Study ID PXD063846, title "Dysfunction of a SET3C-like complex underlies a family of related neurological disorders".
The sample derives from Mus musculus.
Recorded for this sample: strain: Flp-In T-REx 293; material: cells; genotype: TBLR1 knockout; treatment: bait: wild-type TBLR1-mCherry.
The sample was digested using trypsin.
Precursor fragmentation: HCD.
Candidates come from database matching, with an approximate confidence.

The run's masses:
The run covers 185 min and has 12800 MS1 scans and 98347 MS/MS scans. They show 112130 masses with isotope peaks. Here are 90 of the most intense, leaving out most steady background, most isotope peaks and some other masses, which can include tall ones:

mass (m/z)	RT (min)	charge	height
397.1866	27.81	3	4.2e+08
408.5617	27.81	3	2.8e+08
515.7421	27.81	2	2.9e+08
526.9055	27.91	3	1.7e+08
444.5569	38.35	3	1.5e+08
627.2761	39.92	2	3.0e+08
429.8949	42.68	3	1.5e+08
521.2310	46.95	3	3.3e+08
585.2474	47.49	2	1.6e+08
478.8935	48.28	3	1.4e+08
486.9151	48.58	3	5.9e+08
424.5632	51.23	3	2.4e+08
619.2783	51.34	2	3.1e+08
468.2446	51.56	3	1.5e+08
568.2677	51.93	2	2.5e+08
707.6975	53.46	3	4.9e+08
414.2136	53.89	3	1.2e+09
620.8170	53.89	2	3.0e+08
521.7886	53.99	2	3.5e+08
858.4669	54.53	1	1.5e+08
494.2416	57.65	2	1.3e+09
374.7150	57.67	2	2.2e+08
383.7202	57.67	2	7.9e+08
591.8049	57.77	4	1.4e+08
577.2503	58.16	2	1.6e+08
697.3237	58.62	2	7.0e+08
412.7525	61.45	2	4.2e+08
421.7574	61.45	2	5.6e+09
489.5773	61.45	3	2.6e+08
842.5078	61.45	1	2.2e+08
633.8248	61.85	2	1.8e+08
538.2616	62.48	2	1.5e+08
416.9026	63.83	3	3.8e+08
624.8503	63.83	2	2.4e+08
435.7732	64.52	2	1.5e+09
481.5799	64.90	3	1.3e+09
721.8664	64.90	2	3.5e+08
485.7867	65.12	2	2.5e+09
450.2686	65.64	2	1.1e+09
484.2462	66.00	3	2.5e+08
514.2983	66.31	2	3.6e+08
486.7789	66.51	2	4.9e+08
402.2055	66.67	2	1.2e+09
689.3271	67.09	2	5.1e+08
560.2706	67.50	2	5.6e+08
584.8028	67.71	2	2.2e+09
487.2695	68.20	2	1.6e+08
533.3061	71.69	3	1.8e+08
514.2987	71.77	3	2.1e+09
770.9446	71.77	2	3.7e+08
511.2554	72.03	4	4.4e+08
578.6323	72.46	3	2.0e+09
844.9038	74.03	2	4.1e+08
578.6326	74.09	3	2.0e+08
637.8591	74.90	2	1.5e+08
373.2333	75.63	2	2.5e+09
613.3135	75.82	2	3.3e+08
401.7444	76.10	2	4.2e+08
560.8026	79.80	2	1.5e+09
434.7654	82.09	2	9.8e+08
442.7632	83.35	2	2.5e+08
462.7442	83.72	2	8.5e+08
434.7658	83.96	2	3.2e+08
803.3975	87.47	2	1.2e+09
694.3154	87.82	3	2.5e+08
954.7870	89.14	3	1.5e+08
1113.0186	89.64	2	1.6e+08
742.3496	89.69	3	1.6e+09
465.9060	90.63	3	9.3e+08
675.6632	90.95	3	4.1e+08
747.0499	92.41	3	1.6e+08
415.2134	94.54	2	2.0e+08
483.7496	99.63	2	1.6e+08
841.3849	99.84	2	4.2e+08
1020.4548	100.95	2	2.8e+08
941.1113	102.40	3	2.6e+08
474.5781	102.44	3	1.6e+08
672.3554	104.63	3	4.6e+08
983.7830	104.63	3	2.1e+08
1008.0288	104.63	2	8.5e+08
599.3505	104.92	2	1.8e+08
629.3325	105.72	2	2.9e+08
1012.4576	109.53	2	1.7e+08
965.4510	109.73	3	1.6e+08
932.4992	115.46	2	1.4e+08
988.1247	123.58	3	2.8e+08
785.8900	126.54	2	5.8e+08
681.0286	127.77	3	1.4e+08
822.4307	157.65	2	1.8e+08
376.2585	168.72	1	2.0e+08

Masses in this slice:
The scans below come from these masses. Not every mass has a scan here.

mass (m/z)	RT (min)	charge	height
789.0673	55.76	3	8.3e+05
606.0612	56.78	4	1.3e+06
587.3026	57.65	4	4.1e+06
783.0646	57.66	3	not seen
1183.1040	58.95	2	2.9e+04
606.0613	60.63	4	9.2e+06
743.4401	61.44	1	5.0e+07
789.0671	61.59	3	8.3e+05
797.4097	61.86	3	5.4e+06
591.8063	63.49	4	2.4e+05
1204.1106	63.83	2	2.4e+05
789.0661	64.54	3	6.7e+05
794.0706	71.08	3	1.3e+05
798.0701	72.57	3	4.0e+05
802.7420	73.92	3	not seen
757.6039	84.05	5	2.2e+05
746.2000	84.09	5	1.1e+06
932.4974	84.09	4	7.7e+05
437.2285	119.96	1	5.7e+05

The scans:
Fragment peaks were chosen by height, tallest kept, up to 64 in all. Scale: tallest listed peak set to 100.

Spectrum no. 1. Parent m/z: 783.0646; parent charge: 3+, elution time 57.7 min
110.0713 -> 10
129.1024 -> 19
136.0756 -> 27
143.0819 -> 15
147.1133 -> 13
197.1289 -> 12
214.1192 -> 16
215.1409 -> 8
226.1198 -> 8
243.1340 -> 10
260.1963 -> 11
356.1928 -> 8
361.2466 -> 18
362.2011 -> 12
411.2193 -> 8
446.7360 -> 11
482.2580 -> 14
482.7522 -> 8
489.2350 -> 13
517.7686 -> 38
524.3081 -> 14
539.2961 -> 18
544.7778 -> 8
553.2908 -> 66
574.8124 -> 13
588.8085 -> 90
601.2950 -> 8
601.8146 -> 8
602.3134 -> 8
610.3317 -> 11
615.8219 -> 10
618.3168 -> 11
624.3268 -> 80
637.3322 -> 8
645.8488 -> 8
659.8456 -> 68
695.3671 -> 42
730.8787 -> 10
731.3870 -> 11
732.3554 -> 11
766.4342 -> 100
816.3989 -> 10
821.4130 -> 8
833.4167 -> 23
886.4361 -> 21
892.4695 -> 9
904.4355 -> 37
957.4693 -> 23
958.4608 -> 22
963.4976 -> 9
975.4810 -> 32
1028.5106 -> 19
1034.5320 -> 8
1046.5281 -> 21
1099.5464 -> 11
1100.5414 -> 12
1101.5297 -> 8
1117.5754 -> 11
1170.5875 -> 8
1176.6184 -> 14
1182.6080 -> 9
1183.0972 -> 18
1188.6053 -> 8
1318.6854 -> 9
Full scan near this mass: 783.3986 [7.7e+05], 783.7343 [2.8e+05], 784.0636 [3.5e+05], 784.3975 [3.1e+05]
Sequences that fit: unknown

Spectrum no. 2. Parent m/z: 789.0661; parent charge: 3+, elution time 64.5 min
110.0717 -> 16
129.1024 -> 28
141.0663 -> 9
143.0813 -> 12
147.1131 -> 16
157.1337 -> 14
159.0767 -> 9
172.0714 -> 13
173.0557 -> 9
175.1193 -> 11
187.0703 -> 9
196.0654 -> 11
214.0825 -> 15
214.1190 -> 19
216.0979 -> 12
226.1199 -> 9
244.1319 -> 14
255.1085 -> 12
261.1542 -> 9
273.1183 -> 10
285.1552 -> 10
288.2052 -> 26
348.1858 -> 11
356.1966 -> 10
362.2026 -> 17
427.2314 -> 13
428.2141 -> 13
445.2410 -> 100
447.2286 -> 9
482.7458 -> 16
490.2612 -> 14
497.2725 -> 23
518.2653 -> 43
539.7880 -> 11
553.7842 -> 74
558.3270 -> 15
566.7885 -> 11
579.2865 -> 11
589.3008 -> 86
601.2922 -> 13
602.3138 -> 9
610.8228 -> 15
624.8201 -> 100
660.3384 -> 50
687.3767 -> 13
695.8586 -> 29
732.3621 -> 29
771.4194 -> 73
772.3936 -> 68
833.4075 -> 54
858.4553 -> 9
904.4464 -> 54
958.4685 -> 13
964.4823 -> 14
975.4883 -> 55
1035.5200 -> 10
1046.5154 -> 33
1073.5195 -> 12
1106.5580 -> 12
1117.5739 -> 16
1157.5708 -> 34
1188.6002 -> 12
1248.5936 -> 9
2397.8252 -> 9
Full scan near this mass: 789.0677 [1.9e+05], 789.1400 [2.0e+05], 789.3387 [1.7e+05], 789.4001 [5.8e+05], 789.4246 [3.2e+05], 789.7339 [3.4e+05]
Sequences that fit:
1. DKLAQQ[Deamidated]HAAAAAAAAAATNQQGSAK (confidence 0.50)
2. DKLAQ[Deamidated]QHAAAAAAAAAATNQQGSAK (confidence 0.45)
Fragment matches (first sequence): 110.07 immonium H, 129.10 y1-H2O, 141.07 internal-SA-H2O, 143.08 internal-AA, 147.11 y1, 159.08 internal-SA, 214.12 internal-AAA, 216.10 internal-TN, 226.12 b2-H2O, 244.13 b2, 255.11 internal-QGS-H2O, 273.12 internal-QGS, 285.16 internal-AAAA, 362.20 y4, 447.23 b8(2+), 482.75 b9(2+), 490.26 y5, 518.27 b10(2+), 553.78 b11(2+), 589.30 b12(2+), 601.29 y6-NH3, 624.82 b13(2+), 660.34 b14(2+), 695.86 b15(2+), 732.36 y7, 772.39 y18(2+), 833.41 y8, 904.45 y9, 958.47 y10-NH3, 964.48 b9, 975.49 y10, 1035.52 b10, 1046.52 y11, 1106.56 b11, 1188.60 y13

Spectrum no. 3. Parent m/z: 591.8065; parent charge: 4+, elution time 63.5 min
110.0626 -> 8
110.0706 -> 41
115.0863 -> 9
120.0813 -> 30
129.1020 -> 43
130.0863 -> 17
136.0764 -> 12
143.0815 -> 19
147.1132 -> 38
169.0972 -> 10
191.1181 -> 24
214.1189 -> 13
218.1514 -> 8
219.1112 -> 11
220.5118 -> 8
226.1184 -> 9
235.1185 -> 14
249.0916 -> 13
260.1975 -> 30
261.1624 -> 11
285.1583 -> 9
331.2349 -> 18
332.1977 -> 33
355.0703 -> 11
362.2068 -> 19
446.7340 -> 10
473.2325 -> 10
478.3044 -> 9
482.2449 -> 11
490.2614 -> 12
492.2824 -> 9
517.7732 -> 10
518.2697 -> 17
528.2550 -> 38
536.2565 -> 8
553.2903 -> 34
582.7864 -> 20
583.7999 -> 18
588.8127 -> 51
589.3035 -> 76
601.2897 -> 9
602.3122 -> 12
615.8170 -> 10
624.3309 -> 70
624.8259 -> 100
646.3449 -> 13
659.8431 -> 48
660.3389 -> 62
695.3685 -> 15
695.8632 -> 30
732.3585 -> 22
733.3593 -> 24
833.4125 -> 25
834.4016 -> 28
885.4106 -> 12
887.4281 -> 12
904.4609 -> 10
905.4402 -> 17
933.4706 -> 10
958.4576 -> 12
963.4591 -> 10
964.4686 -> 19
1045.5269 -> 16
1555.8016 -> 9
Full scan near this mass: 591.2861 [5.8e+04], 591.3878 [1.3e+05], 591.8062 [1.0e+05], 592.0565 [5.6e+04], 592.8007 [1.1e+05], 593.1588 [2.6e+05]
Sequences that fit:
1. DKLAQQHAAAAAAAAAATNQQGSAK (confidence 0.99)
Fragment matches: 110.07 immonium H, 129.10 y1-H2O, 130.09 y1-NH3, 147.11 y1, 214.12 internal-AAA, 218.15 y2, 226.12 b2-H2O, 285.16 internal-AAAA, 362.21 y4, 446.73 b8(2+), 473.23 y5-NH3, 482.24 b9(2+), 490.26 y5, 517.77 b10(2+), 553.29 b11(2+), 588.81 b12(2+), 601.29 y6-NH3, 615.82 b13-NH3(2+), 624.33 b13(2+), 659.84 b14(2+), 660.34 b14(2+) isotope, 695.37 b15(2+), 732.36 y7, 833.41 y8, 887.43 y9-NH3, 904.46 y9, 958.46 y10-NH3

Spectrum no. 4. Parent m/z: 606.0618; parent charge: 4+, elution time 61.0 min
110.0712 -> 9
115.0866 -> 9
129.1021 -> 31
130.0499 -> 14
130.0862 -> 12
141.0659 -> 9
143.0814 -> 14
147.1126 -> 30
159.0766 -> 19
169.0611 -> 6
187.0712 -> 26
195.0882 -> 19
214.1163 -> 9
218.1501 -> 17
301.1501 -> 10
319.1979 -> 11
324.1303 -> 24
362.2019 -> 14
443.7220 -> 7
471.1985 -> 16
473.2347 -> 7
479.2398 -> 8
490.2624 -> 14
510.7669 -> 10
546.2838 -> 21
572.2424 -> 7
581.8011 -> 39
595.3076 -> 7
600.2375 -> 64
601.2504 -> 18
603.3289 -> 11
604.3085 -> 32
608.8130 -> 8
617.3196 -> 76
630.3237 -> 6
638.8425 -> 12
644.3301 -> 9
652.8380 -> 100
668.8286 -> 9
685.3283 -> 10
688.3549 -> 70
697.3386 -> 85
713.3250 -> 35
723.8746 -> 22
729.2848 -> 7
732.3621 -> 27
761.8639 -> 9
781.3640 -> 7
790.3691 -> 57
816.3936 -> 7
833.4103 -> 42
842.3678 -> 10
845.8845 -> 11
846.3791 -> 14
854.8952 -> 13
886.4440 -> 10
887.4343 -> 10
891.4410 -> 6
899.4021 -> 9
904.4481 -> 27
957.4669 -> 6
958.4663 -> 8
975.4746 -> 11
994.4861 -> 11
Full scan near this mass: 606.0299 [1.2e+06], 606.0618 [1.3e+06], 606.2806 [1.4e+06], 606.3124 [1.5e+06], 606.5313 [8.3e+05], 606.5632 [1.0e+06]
Sequences that fit:
1. DK[Carbamidomethyl]LAQQHAAAAAAAAAATNQQGSAK (confidence 0.40)
2. D[Carbamidomethyl]KLAQQHAAAAAAAAAATNQQGSAK (confidence 0.15)
3. [Carbamidomethyl]-DKLAQQHAAAAAAAAAATNQQGSAK (confidence 0.10)
Fragment matches (first sequence): 110.07 immonium H, 115.09 internal-AA-CO, 129.10 y1-H2O, 130.09 y1-NH3, 141.07 internal-SA-H2O, 143.08 internal-AA, 147.11 y1, 159.08 internal-SA, 214.12 internal-AAA, 218.15 y2, 301.15 b2, 362.20 y4, 443.72 y9-H2O(2+), 473.23 y5-NH3, 479.24 y10-H2O(2+), 490.26 y5, 510.77 b9(2+), 546.28 b10(2+), 581.80 b11(2+), 617.32 b12(2+), 630.32 y14(2+), 644.33 b13-NH3(2+), 652.84 b13(2+), 688.35 b14(2+), 723.87 b15(2+), 732.36 y7, 833.41 y8, 886.44 y9-H2O, 904.45 y9, 957.47 y10-H2O, 958.47 y10-NH3

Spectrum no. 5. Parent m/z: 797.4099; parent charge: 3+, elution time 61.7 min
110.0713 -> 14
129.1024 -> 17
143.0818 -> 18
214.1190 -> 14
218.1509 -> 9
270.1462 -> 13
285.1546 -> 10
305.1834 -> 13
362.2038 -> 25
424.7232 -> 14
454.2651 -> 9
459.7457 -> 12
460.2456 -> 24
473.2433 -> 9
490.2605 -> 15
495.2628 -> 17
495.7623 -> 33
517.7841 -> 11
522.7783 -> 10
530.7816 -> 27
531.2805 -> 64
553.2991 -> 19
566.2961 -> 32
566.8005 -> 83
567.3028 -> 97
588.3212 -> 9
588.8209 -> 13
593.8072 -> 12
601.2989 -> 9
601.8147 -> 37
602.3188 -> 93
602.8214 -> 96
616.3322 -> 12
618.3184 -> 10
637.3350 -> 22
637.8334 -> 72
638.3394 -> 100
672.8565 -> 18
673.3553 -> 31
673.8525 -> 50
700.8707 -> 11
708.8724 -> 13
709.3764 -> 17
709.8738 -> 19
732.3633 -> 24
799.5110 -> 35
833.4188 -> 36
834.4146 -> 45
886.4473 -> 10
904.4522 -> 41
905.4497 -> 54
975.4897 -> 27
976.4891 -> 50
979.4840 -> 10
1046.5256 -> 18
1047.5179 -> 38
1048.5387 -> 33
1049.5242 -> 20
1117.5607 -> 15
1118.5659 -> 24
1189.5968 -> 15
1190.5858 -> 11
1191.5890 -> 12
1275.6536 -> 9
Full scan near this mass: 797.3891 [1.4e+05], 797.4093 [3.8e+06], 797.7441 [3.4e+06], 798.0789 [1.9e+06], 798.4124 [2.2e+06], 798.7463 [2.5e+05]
Against scan 3, this peptide measures about 26.01 Da heavier. The peaks in common include that scan's y2, y4, y5, y7, y8 and y9. Shifted by that mass, divided by the ion's charge: that scan's b8(2+) to 459.75, b9(2+) to 495.26, b10(2+) to 530.78, b11(2+) to 566.30, b12(2+) to 601.81.
Sequences that fit:
1. [Delta:H(2)C(2)]-DKLAQQHAAAAAAAAAATNQQGSAK (confidence 0.80)
Fragment matches: 110.07 immonium H, 129.10 y1-H2O, 214.12 internal-AAA, 218.15 y2, 270.15 b2, 285.15 internal-AAAA, 305.18 y3, 362.20 y4, 454.27 b4, 459.75 b8(2+), 473.24 y5-NH3, 490.26 y5, 495.26 b9(2+), 530.78 b10(2+), 566.30 b11(2+), 601.30 y6-NH3, 601.81 b12(2+), 618.32 y6, 637.34 b13(2+), 672.86 b14(2+), 732.36 y7, 833.42 y8, 886.45 y9-H2O, 904.45 y9, 975.49 y10, 1046.53 y11, 1117.56 y12

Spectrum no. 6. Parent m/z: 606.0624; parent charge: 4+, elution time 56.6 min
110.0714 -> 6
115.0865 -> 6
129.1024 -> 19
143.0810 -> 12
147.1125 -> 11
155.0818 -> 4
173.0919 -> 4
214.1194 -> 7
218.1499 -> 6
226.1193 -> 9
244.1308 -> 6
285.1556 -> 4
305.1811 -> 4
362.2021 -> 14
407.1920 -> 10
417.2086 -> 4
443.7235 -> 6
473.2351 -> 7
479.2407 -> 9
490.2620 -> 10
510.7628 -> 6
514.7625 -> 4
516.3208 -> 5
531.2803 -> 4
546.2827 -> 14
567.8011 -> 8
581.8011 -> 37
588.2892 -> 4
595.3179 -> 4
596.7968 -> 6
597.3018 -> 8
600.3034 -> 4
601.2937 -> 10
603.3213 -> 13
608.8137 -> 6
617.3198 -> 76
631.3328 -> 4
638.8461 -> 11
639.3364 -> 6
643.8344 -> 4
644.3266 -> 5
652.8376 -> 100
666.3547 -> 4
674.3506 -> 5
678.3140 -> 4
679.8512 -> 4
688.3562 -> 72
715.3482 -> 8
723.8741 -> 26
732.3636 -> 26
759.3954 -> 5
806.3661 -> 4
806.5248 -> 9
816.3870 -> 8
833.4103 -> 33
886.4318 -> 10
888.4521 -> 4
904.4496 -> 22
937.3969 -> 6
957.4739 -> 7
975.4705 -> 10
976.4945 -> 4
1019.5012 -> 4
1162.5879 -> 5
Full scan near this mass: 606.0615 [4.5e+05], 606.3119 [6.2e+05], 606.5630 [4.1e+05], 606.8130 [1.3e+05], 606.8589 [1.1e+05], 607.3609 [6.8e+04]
Relative to scan 3, the neutral mass is about 57.02 Da heavier. The peaks in common include that scan's y1, y2, y4, y5, y7, y8 and y9. Shifted by that mass, divided by the ion's charge: that scan's b9(2+) to 510.76, b10(2+) to 546.28, b11(2+) to 581.80, b12(2+) to 617.32, b13(2+) to 652.84.
Sequences that fit:
1. DKLAQQH[Carbamidomethyl]AAAAAAAAAATNQQGSAK (confidence 0.60)
Fragment matches: 110.07 immonium H, 115.09 internal-AA-CO, 129.10 y1-H2O, 143.08 internal-AA, 147.11 y1, 173.09 y4-NH3(2+), 214.12 internal-AAA, 218.15 y2, 226.12 b2-H2O, 244.13 b2, 285.16 internal-AAAA, 305.18 y3, 362.20 y4, 417.21 y8(2+), 443.72 y9-H2O(2+), 473.24 y5-NH3, 479.24 y10-H2O(2+), 490.26 y5, 510.76 b9(2+), 514.76 y11-H2O(2+), 546.28 b10(2+), 581.80 b11(2+), 600.30 y6-H2O, 601.29 y6-NH3, 617.32 b12(2+), 643.83 b13-H2O(2+), 644.33 b13-NH3(2+), 652.84 b13(2+), 666.35 b6-H2O, 688.36 b14(2+), 723.87 b15(2+), 732.36 y7, 759.40 b16(2+), 816.39 y8-NH3, 833.41 y8, 886.43 y9-H2O, 904.45 y9, 957.47 y10-H2O, 1162.59 b11

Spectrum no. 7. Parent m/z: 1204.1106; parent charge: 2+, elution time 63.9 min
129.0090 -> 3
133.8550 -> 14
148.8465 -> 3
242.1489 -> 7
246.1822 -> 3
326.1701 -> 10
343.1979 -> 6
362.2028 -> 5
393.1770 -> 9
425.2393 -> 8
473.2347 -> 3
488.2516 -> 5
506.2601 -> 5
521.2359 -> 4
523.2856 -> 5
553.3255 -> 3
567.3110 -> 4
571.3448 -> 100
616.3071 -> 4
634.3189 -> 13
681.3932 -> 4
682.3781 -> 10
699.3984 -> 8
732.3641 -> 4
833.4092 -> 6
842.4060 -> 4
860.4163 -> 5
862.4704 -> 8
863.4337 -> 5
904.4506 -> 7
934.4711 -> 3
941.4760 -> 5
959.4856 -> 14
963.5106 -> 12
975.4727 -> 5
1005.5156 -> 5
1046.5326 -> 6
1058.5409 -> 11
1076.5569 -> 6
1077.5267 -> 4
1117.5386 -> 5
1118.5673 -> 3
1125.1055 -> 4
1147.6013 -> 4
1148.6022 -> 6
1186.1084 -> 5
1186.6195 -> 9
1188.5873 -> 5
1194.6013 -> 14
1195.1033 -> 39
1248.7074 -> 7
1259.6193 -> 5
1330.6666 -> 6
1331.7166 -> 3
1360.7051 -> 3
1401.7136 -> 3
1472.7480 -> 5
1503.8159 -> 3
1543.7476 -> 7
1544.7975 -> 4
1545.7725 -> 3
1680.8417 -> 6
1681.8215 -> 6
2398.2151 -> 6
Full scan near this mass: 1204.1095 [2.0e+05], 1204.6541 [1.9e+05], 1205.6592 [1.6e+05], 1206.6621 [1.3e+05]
Against scan 3, the neutral mass is about 43.01 Da heavier. The peaks in common include that scan's y4, y7, y8 and y9.
Sequences that fit:
1. [Carbamyl]-DKLAQQHAAAAAAAAAATNQQGSAK (confidence 0.85)
Fragment matches: 362.20 y4, 473.23 y5-NH3, 732.36 y7, 833.41 y8, 904.45 y9, 959.49 b20(2+), 975.47 y10, 1046.53 y11, 1077.53 b10, 1117.54 y12, 1125.11 y24(2+), 1148.60 b11, 1188.59 y13, 1195.10 prec-H2O(2+), 1259.62 y14, 1330.67 y15, 1401.71 y16, 1472.75 y17, 1680.84 y19

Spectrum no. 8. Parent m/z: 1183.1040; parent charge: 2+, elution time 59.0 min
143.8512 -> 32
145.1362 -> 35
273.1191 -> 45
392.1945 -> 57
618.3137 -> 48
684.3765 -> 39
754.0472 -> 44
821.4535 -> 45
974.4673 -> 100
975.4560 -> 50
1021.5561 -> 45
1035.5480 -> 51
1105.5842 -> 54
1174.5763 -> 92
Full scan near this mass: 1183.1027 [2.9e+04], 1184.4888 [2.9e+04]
Sequences that fit: unassigned

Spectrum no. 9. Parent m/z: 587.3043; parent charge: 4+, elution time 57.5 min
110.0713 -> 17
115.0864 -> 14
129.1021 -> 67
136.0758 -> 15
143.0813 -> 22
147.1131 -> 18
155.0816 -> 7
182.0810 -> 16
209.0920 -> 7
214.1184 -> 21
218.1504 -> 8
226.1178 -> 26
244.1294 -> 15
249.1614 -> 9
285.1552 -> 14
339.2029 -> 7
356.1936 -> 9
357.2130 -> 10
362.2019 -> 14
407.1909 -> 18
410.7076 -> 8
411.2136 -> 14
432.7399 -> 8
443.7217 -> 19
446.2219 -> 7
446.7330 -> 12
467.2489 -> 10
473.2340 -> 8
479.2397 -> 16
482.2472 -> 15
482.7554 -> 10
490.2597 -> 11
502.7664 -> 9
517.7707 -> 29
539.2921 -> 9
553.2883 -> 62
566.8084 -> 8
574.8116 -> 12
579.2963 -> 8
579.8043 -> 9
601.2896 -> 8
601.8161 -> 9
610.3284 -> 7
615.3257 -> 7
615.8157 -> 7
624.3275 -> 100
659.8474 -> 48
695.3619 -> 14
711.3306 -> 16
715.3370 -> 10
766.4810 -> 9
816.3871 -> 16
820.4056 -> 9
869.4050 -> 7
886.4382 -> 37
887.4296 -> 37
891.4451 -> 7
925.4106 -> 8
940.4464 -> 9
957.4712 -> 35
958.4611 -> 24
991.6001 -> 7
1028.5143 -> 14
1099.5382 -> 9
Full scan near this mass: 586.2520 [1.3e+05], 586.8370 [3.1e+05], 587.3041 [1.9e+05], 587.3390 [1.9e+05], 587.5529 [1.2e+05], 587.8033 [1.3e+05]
Relative to scan 3, this peptide measures about 18.01 Da lighter. The peaks in common include scan 3's b11(2+), b13(2+), b14(2+), b15(2+), y1, y2, y4 and y5. Moved by the same mass: that scan's y9 to 886.44.
Sequences that fit:
1. DKLAQQHAAAAAAAAAAT[Dehydrated]NQQGSAK (confidence 0.85)
Fragment matches: 110.07 immonium H, 115.09 internal-AA-CO, 129.10 y1-H2O, 143.08 internal-AA, 147.11 y1, 155.08 internal-AT[Dehydrated], 214.12 internal-AAA, 218.15 y2, 226.12 b2-H2O, 244.13 b2, 285.16 internal-AAAA, 339.20 b3-H2O, 357.21 b3, 362.20 y4, 411.21 b7(2+), 443.72 y9(2+), 446.73 b8(2+), 473.23 y5-NH3, 479.24 y10(2+), 482.25 b9(2+), 490.26 y5, 517.77 b10(2+), 553.29 b11(2+), 579.80 b12-H2O(2+), 601.29 y6-NH3, 615.33 b13-H2O(2+), 615.82 b13-NH3(2+), 624.33 b13(2+), 659.85 b14(2+), 695.36 b15(2+), 715.34 y7-NH3, 869.41 y9-NH3, 886.44 y9, 887.43 y20-NH3(2+), 940.45 y10-NH3, 957.47 y10, 1028.51 y11, 1099.54 y12

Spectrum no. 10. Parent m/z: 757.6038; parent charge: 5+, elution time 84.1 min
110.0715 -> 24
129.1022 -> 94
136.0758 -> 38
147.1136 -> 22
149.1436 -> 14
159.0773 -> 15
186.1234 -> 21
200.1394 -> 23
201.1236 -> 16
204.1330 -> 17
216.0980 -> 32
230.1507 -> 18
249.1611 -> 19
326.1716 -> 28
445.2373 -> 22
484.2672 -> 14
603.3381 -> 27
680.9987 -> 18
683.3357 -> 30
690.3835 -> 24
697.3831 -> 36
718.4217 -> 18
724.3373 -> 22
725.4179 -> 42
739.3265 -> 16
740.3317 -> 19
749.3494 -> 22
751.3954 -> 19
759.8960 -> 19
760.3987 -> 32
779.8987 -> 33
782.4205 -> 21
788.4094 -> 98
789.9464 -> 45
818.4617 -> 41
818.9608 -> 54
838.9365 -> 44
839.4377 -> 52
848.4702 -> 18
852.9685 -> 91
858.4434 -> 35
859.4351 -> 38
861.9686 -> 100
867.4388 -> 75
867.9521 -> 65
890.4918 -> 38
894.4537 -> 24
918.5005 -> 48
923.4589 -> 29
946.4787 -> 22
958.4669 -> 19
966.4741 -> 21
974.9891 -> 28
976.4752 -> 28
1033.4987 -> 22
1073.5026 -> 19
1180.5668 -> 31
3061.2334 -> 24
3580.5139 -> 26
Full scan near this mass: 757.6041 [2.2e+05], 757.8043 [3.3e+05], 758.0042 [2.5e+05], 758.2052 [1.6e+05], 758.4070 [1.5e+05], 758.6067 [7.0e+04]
Sequences that fit:
1. KTPEVVQSTRPIIEGSISQGTPIK[Carbamidomethyl]FDNNSGQSAIK (confidence 0.40)
Fragment matches: 129.10 y1-H2O, 147.11 y1, 159.08 internal-GT, 201.12 y4-NH3(2+), 216.10 internal-QS, 230.15 b2, 326.17 internal-PEV, 603.34 y6, 683.34 y12(2+), 690.38 y7, 725.42 b13(2+), 779.90 y14-NH3(2+), 788.41 y14(2+), 789.95 b14(2+), 818.46 b15(2+), 818.96 b15(2+) isotope, 838.94 y15(2+), 839.44 y15(2+) isotope, 852.97 b16-H2O(2+), 858.44 y16-H2O(2+), 861.97 b16(2+), 867.44 y16(2+), 918.50 b17(2+), 966.47 y18-NH3(2+), 974.99 y18(2+), 1033.50 y10, 1180.57 y11

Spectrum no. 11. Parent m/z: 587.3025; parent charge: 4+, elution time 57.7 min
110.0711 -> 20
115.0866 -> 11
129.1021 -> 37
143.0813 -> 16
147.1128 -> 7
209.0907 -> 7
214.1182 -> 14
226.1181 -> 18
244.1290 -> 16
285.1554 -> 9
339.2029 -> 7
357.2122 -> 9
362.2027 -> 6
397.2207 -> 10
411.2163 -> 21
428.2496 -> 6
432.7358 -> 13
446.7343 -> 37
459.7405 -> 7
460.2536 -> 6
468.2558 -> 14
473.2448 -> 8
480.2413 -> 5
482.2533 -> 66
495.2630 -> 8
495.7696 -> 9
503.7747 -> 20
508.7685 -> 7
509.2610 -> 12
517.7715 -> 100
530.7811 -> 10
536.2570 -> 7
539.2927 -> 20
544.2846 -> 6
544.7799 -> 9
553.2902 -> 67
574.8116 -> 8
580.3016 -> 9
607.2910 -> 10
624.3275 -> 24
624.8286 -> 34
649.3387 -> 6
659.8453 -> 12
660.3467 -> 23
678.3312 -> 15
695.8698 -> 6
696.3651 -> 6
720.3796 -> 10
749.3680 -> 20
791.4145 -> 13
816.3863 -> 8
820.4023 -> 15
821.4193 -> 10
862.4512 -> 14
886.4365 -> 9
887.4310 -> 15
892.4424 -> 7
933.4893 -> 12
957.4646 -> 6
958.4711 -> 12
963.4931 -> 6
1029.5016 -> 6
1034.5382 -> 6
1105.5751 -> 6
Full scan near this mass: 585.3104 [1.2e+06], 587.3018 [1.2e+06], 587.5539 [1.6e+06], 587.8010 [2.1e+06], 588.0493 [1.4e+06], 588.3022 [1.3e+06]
The same precursor as scan 9 and at about the same time. Recurring here: that scan's b10(2+), b11(2+), b13(2+), b14(2+), y1, y4, y9 and y10.
Sequences that fit:
1. DKLAQQHAAAAAAAAAAT[Dehydrated]NQQGSAK (confidence 0.75)
Fragment matches: 110.07 immonium H, 115.09 internal-AA-CO, 129.10 y1-H2O, 143.08 internal-AA, 147.11 y1, 214.12 internal-AAA, 226.12 b2-H2O, 244.13 b2, 285.16 internal-AAAA, 339.20 b3-H2O, 357.21 b3, 362.20 y4, 411.22 b7(2+), 428.25 b4, 446.73 b8(2+), 482.25 b9(2+), 508.77 b10-H2O(2+), 509.26 b10-NH3(2+), 517.77 b10(2+), 544.28 b11-H2O(2+), 544.78 b11-NH3(2+), 553.29 b11(2+), 624.33 b13(2+), 624.83 b13(2+) isotope, 659.85 b14(2+), 821.42 b7, 886.44 y9, 887.43 y20-NH3(2+), 957.46 y10, 963.49 b9, 1034.54 b10, 1105.58 b11

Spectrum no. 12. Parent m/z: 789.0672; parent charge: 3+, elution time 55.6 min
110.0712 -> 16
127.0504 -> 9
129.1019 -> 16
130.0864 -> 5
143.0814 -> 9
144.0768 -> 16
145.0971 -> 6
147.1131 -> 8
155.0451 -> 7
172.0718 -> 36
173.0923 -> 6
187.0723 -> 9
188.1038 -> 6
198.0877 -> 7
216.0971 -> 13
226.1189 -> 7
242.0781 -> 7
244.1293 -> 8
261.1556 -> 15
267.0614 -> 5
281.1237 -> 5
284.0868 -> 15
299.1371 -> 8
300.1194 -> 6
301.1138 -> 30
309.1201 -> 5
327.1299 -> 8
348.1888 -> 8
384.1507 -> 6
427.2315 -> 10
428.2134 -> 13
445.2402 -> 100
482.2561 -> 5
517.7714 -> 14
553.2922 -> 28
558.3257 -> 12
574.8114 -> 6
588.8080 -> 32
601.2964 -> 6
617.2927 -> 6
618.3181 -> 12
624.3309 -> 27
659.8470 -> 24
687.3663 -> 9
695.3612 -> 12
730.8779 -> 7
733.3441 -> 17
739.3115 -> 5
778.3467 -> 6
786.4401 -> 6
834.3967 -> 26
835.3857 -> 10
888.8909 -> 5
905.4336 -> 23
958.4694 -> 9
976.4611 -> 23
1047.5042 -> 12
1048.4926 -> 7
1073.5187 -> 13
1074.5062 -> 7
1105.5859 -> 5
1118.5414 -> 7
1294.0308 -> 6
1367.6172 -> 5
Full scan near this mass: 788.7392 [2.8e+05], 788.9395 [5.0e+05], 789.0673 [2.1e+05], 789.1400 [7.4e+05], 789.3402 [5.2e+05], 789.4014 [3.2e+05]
Relative to scan 3, the neutral mass is about 0.98 Da heavier. The peaks in common include scan 3's b9(2+), b10(2+), b11(2+), b12(2+), b13(2+), b14(2+), b15(2+) and y1. Shifted by that mass: that scan's y7 to 733.34, y8 to 834.40, y9 to 905.43.
Sequences that fit:
1. DKLAQQHAAAAAAAAAATN[Deamidated]QQGSAK (confidence 0.95)
Fragment matches: 110.07 immonium H, 129.10 y1-H2O, 130.09 y1-NH3, 143.08 internal-AA, 147.11 y1, 173.09 y4-NH3(2+), 198.09 internal-GSA-H2O, 216.10 internal-GSA, 226.12 b2-H2O, 244.13 b2, 482.26 b9(2+), 517.77 b10(2+), 553.29 b11(2+), 588.81 b12(2+), 601.30 y6-NH3, 618.32 y6, 624.33 b13(2+), 659.85 b14(2+), 695.36 b15(2+), 730.88 b16(2+), 733.34 y7, 834.40 y8, 905.43 y9, 958.47 y10-H2O, 976.46 y10, 1047.50 y11, 1074.51 b23(2+), 1105.59 b11, 1118.54 y12

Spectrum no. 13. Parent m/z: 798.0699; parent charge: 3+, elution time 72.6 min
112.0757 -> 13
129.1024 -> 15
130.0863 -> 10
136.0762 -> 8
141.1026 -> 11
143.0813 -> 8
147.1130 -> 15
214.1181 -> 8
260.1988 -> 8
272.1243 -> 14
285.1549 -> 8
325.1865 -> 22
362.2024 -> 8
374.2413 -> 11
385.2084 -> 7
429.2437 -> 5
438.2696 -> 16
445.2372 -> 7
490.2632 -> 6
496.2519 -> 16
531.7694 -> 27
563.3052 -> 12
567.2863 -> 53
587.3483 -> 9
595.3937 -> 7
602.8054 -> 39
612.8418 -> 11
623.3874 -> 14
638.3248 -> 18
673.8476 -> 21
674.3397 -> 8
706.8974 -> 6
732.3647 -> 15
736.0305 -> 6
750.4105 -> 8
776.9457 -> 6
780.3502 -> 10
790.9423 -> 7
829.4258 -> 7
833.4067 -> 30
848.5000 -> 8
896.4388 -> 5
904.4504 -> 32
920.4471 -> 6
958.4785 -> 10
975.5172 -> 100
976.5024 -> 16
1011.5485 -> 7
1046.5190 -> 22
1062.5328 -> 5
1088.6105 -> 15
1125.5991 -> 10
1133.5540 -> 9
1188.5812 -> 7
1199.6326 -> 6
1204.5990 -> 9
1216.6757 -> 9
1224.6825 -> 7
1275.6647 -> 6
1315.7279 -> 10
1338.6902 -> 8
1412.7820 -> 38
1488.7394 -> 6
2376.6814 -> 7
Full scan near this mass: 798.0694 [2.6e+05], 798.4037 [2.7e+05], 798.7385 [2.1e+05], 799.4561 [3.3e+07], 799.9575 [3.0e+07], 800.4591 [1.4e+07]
Against scan 3, this peptide measures about 27.99 Da heavier. The peaks in common include scan 3's y1, y4, y5, y7, y8 and y9. Shifted by that mass, divided by the ion's charge: scan 3's b9(2+) to 496.25, b10(2+) to 531.77, b11(2+) to 567.29, b12(2+) to 602.81, b13(2+) to 638.32.
Sequences that fit:
1. [Formyl]-DKLAQQHAAAAAAAAAATNQQGSAK (confidence 0.85)
Fragment matches: 129.10 y1-H2O, 130.09 y1-NH3, 143.08 internal-AA, 147.11 y1, 214.12 internal-AAA, 272.12 b2, 285.15 internal-AAAA, 362.20 y4, 385.21 b3, 490.26 y5, 496.25 b9(2+), 531.77 b10(2+), 567.29 b11(2+), 602.81 b12(2+), 638.32 b13(2+), 673.85 b14(2+), 732.36 y7, 833.41 y8, 896.44 y20-NH3(2+), 904.45 y9, 920.45 b8, 1046.52 y11, 1062.53 b10, 1133.55 b11, 1188.58 y13, 1204.60 b12, 1275.66 b13, 1488.74 b16

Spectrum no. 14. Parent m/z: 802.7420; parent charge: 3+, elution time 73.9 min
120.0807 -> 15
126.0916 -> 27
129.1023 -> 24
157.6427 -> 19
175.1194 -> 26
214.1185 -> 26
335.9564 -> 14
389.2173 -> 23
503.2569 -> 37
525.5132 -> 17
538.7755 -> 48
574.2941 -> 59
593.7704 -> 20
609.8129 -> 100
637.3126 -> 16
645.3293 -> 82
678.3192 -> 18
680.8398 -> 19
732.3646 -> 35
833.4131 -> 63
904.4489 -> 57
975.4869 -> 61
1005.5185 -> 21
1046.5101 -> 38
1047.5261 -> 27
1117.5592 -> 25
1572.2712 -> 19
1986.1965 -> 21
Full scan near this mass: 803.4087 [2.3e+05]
Sequences that fit: unknown

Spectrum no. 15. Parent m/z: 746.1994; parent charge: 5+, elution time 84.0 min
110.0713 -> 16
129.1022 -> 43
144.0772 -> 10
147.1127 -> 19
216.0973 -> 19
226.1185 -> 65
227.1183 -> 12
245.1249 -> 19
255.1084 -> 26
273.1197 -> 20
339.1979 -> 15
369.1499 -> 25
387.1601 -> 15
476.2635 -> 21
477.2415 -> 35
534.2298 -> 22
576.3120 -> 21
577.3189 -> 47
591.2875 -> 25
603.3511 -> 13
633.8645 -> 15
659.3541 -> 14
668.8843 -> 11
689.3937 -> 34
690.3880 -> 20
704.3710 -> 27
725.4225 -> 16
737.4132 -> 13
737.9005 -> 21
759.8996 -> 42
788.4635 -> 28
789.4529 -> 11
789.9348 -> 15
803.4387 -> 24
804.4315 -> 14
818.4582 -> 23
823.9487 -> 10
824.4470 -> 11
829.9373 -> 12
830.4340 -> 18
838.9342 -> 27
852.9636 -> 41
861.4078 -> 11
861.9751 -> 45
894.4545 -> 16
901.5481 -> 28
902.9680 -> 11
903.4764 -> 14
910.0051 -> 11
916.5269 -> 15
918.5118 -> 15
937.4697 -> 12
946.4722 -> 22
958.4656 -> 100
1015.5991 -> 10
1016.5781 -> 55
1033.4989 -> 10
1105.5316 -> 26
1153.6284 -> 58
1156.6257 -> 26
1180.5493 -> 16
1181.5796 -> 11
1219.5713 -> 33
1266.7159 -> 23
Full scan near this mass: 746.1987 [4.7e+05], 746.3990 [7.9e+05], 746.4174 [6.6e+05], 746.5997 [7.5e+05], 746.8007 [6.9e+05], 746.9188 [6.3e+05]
Sequences that fit:
1. KTPEVVQSTRPIIEGSISQGTPIKFDNNSGQSAIK (confidence 0.90)
Fragment matches: 129.10 y1-H2O, 147.11 y1, 255.11 internal-SQG-H2O, 273.12 internal-SQG, 387.16 internal-NSGQ, 477.24 b9-NH3(2+), 603.35 y6, 668.88 b12(2+), 690.39 y7, 725.42 b13(2+), 759.90 y14(2+), 789.93 b14(2+), 804.43 y8, 818.46 b15(2+), 829.94 y16-H2O(2+), 830.43 y16-NH3(2+), 838.93 y16(2+), 852.96 b16-H2O(2+), 861.98 b16(2+), 894.45 y17-NH3(2+), 902.97 y17(2+), 903.48 y17(2+) isotope, 910.01 b17-NH3(2+), 918.51 b17(2+), 937.47 y18-H2O(2+), 946.47 y18(2+), 1033.50 y10, 1153.63 b22(2+), 1180.55 y11

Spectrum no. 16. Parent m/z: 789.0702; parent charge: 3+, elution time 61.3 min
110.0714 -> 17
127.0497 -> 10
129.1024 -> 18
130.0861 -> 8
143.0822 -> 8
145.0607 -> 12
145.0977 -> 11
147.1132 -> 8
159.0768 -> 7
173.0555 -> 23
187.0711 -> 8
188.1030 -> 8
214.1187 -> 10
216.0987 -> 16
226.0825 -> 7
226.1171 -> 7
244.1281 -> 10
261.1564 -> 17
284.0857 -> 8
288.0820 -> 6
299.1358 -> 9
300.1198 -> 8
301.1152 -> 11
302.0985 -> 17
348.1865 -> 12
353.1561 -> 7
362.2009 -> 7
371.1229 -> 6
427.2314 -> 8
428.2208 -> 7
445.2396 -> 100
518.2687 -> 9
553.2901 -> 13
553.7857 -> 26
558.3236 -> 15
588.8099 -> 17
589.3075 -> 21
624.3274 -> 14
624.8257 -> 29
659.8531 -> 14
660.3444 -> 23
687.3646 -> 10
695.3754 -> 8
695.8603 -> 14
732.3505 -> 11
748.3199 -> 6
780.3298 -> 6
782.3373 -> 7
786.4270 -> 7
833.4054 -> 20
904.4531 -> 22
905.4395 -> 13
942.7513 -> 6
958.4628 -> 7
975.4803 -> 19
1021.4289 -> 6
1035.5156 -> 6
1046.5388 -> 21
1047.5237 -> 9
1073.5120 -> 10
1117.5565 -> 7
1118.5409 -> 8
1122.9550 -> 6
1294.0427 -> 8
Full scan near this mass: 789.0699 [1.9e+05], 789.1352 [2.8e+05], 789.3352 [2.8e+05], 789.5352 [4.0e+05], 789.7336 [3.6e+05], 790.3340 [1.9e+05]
Against scan 3, this peptide measures about 0.99 Da heavier. Shared peaks include that scan's y1, y4, y7, y8 and y9. Shifted by that mass, divided by the ion's charge: scan 3's b10(2+) to 518.27, b11(2+) to 553.79, b12(2+) to 589.31, b13(2+) to 624.83, b14(2+) to 660.34.
Sequences that fit:
1. DKLAQQ[Deamidated]HAAAAAAAAAATNQQGSAK (confidence 0.60)
2. DKLAQ[Deamidated]QHAAAAAAAAAATNQQGSAK (confidence 0.30)
Fragment matches (first sequence): 110.07 immonium H, 129.10 y1-H2O, 130.09 y1-NH3, 147.11 y1, 214.12 internal-AAA, 216.10 internal-GSA, 226.12 b2-H2O, 244.13 b2, 362.20 y4, 518.27 b10(2+), 553.79 b11(2+), 589.31 b12(2+), 624.83 b13(2+), 660.34 b14(2+), 695.86 b15(2+), 732.35 y7, 833.41 y8, 904.45 y9, 905.44 y20(2+), 958.46 y10-NH3, 975.48 y10, 1035.52 b10, 1046.54 y11, 1117.56 y12

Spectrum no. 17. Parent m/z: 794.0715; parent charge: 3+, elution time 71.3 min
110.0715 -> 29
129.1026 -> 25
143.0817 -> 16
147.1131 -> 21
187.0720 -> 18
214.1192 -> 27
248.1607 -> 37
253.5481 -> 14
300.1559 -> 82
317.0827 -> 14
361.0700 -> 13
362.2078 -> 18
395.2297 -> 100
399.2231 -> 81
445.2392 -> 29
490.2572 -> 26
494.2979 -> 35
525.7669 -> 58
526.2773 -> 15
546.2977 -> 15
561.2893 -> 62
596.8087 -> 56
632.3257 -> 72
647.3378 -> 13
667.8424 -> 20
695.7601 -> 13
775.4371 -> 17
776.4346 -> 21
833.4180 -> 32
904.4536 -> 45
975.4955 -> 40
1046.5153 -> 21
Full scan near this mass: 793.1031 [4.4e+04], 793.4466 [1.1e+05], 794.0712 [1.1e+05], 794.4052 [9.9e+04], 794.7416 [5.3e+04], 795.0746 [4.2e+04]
Sequences that fit:
1. DKLAQQH[Oxidation]AAAAAAAAAATNQQGSAK (confidence 0.35)
Fragment matches: 110.07 immonium H, 129.10 y1-H2O, 143.08 internal-AA, 147.11 y1, 214.12 internal-AAA, 362.21 y4, 490.26 y5, 525.77 b10(2+), 561.29 b11(2+), 596.81 b12(2+), 632.33 b13(2+), 667.84 b14(2+), 833.42 y8, 904.45 y9, 975.50 y10, 1046.52 y11

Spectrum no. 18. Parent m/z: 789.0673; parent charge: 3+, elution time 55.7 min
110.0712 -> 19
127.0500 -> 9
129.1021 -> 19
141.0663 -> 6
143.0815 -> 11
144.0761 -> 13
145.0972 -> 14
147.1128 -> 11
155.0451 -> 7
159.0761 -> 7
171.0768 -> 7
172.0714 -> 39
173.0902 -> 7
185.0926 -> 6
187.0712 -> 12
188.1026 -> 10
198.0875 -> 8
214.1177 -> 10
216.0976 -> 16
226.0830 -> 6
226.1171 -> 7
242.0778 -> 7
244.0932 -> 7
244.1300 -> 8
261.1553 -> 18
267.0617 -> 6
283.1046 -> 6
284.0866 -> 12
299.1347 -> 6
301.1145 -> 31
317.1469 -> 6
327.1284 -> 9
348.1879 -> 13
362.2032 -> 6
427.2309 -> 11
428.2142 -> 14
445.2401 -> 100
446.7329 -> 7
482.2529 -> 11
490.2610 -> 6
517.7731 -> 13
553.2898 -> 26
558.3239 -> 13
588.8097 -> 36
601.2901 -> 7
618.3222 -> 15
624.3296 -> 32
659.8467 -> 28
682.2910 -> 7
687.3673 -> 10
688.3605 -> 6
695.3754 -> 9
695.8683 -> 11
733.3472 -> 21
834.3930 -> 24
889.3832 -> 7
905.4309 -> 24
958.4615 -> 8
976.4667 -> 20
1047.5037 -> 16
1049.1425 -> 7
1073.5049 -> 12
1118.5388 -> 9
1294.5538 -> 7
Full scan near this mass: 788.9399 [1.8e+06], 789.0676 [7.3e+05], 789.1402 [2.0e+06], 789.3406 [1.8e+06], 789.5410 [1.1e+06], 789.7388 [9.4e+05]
The same precursor as scan 12 and at about the same time. The peaks in common include that scan's y1, y6, y7, y8, y9, y10, y11 and y12.
Sequences that fit:
1. DKLAQQHAAAAAAAAAATN[Deamidated]QQGSAK (confidence 0.95)
Fragment matches: 110.07 immonium H, 129.10 y1-H2O, 141.07 internal-SA-H2O, 143.08 internal-AA, 147.11 y1, 159.08 internal-SA, 173.09 y4-NH3(2+), 198.09 internal-GSA-H2O, 214.12 internal-AAA, 216.10 internal-GSA, 226.12 b2-H2O, 244.09 internal-N[Deamidated]Q, 244.13 b2, 362.20 y4, 446.73 b8(2+), 482.25 b9(2+), 490.26 y5, 517.77 b10(2+), 553.29 b11(2+), 588.81 b12(2+), 601.29 y6-NH3, 618.32 y6, 624.33 b13(2+), 659.85 b14(2+), 733.35 y7, 834.39 y8, 905.43 y9, 958.46 y10-H2O, 976.47 y10, 1047.50 y11, 1118.54 y12

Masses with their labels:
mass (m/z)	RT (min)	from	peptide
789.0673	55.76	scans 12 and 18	DKLAQQHAAAAAAAAAATN[Deamidated]QQGSAK
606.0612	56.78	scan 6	DKLAQQH[Carbamidomethyl]AAAAAAAAAATNQQGSAK (uncertain)
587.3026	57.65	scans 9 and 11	DKLAQQHAAAAAAAAAAT[Dehydrated]NQQGSAK
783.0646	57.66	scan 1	no label
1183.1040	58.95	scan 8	no label
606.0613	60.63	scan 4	DK[Carbamidomethyl]LAQQHAAAAAAAAAATNQQGSAK (only a guess)
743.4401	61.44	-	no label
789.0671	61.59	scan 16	DKLAQQ[Deamidated]HAAAAAAAAAATNQQGSAK (site uncertain)
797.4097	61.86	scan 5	[Delta:H(2)C(2)]-DKLAQQHAAAAAAAAAATNQQGSAK (uncertain)
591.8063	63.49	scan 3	DKLAQQHAAAAAAAAAATNQQGSAK
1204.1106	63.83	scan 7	[Carbamyl]-DKLAQQHAAAAAAAAAATNQQGSAK
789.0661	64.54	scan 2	DKLAQQ[Deamidated]HAAAAAAAAAATNQQGSAK (site uncertain)
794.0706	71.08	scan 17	DKLAQQH[Oxidation]AAAAAAAAAATNQQGSAK (only a guess)
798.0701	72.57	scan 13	[Formyl]-DKLAQQHAAAAAAAAAATNQQGSAK
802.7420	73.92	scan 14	no label
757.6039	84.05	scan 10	KTPEVVQSTRPIIEGSISQGTPIK[Carbamidomethyl]FDNNSGQSAIK (only a guess)
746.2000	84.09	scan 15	KTPEVVQSTRPIIEGSISQGTPIKFDNNSGQSAIK
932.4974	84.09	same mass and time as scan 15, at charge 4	KTPEVVQSTRPIIEGSISQGTPIKFDNNSGQSAIK
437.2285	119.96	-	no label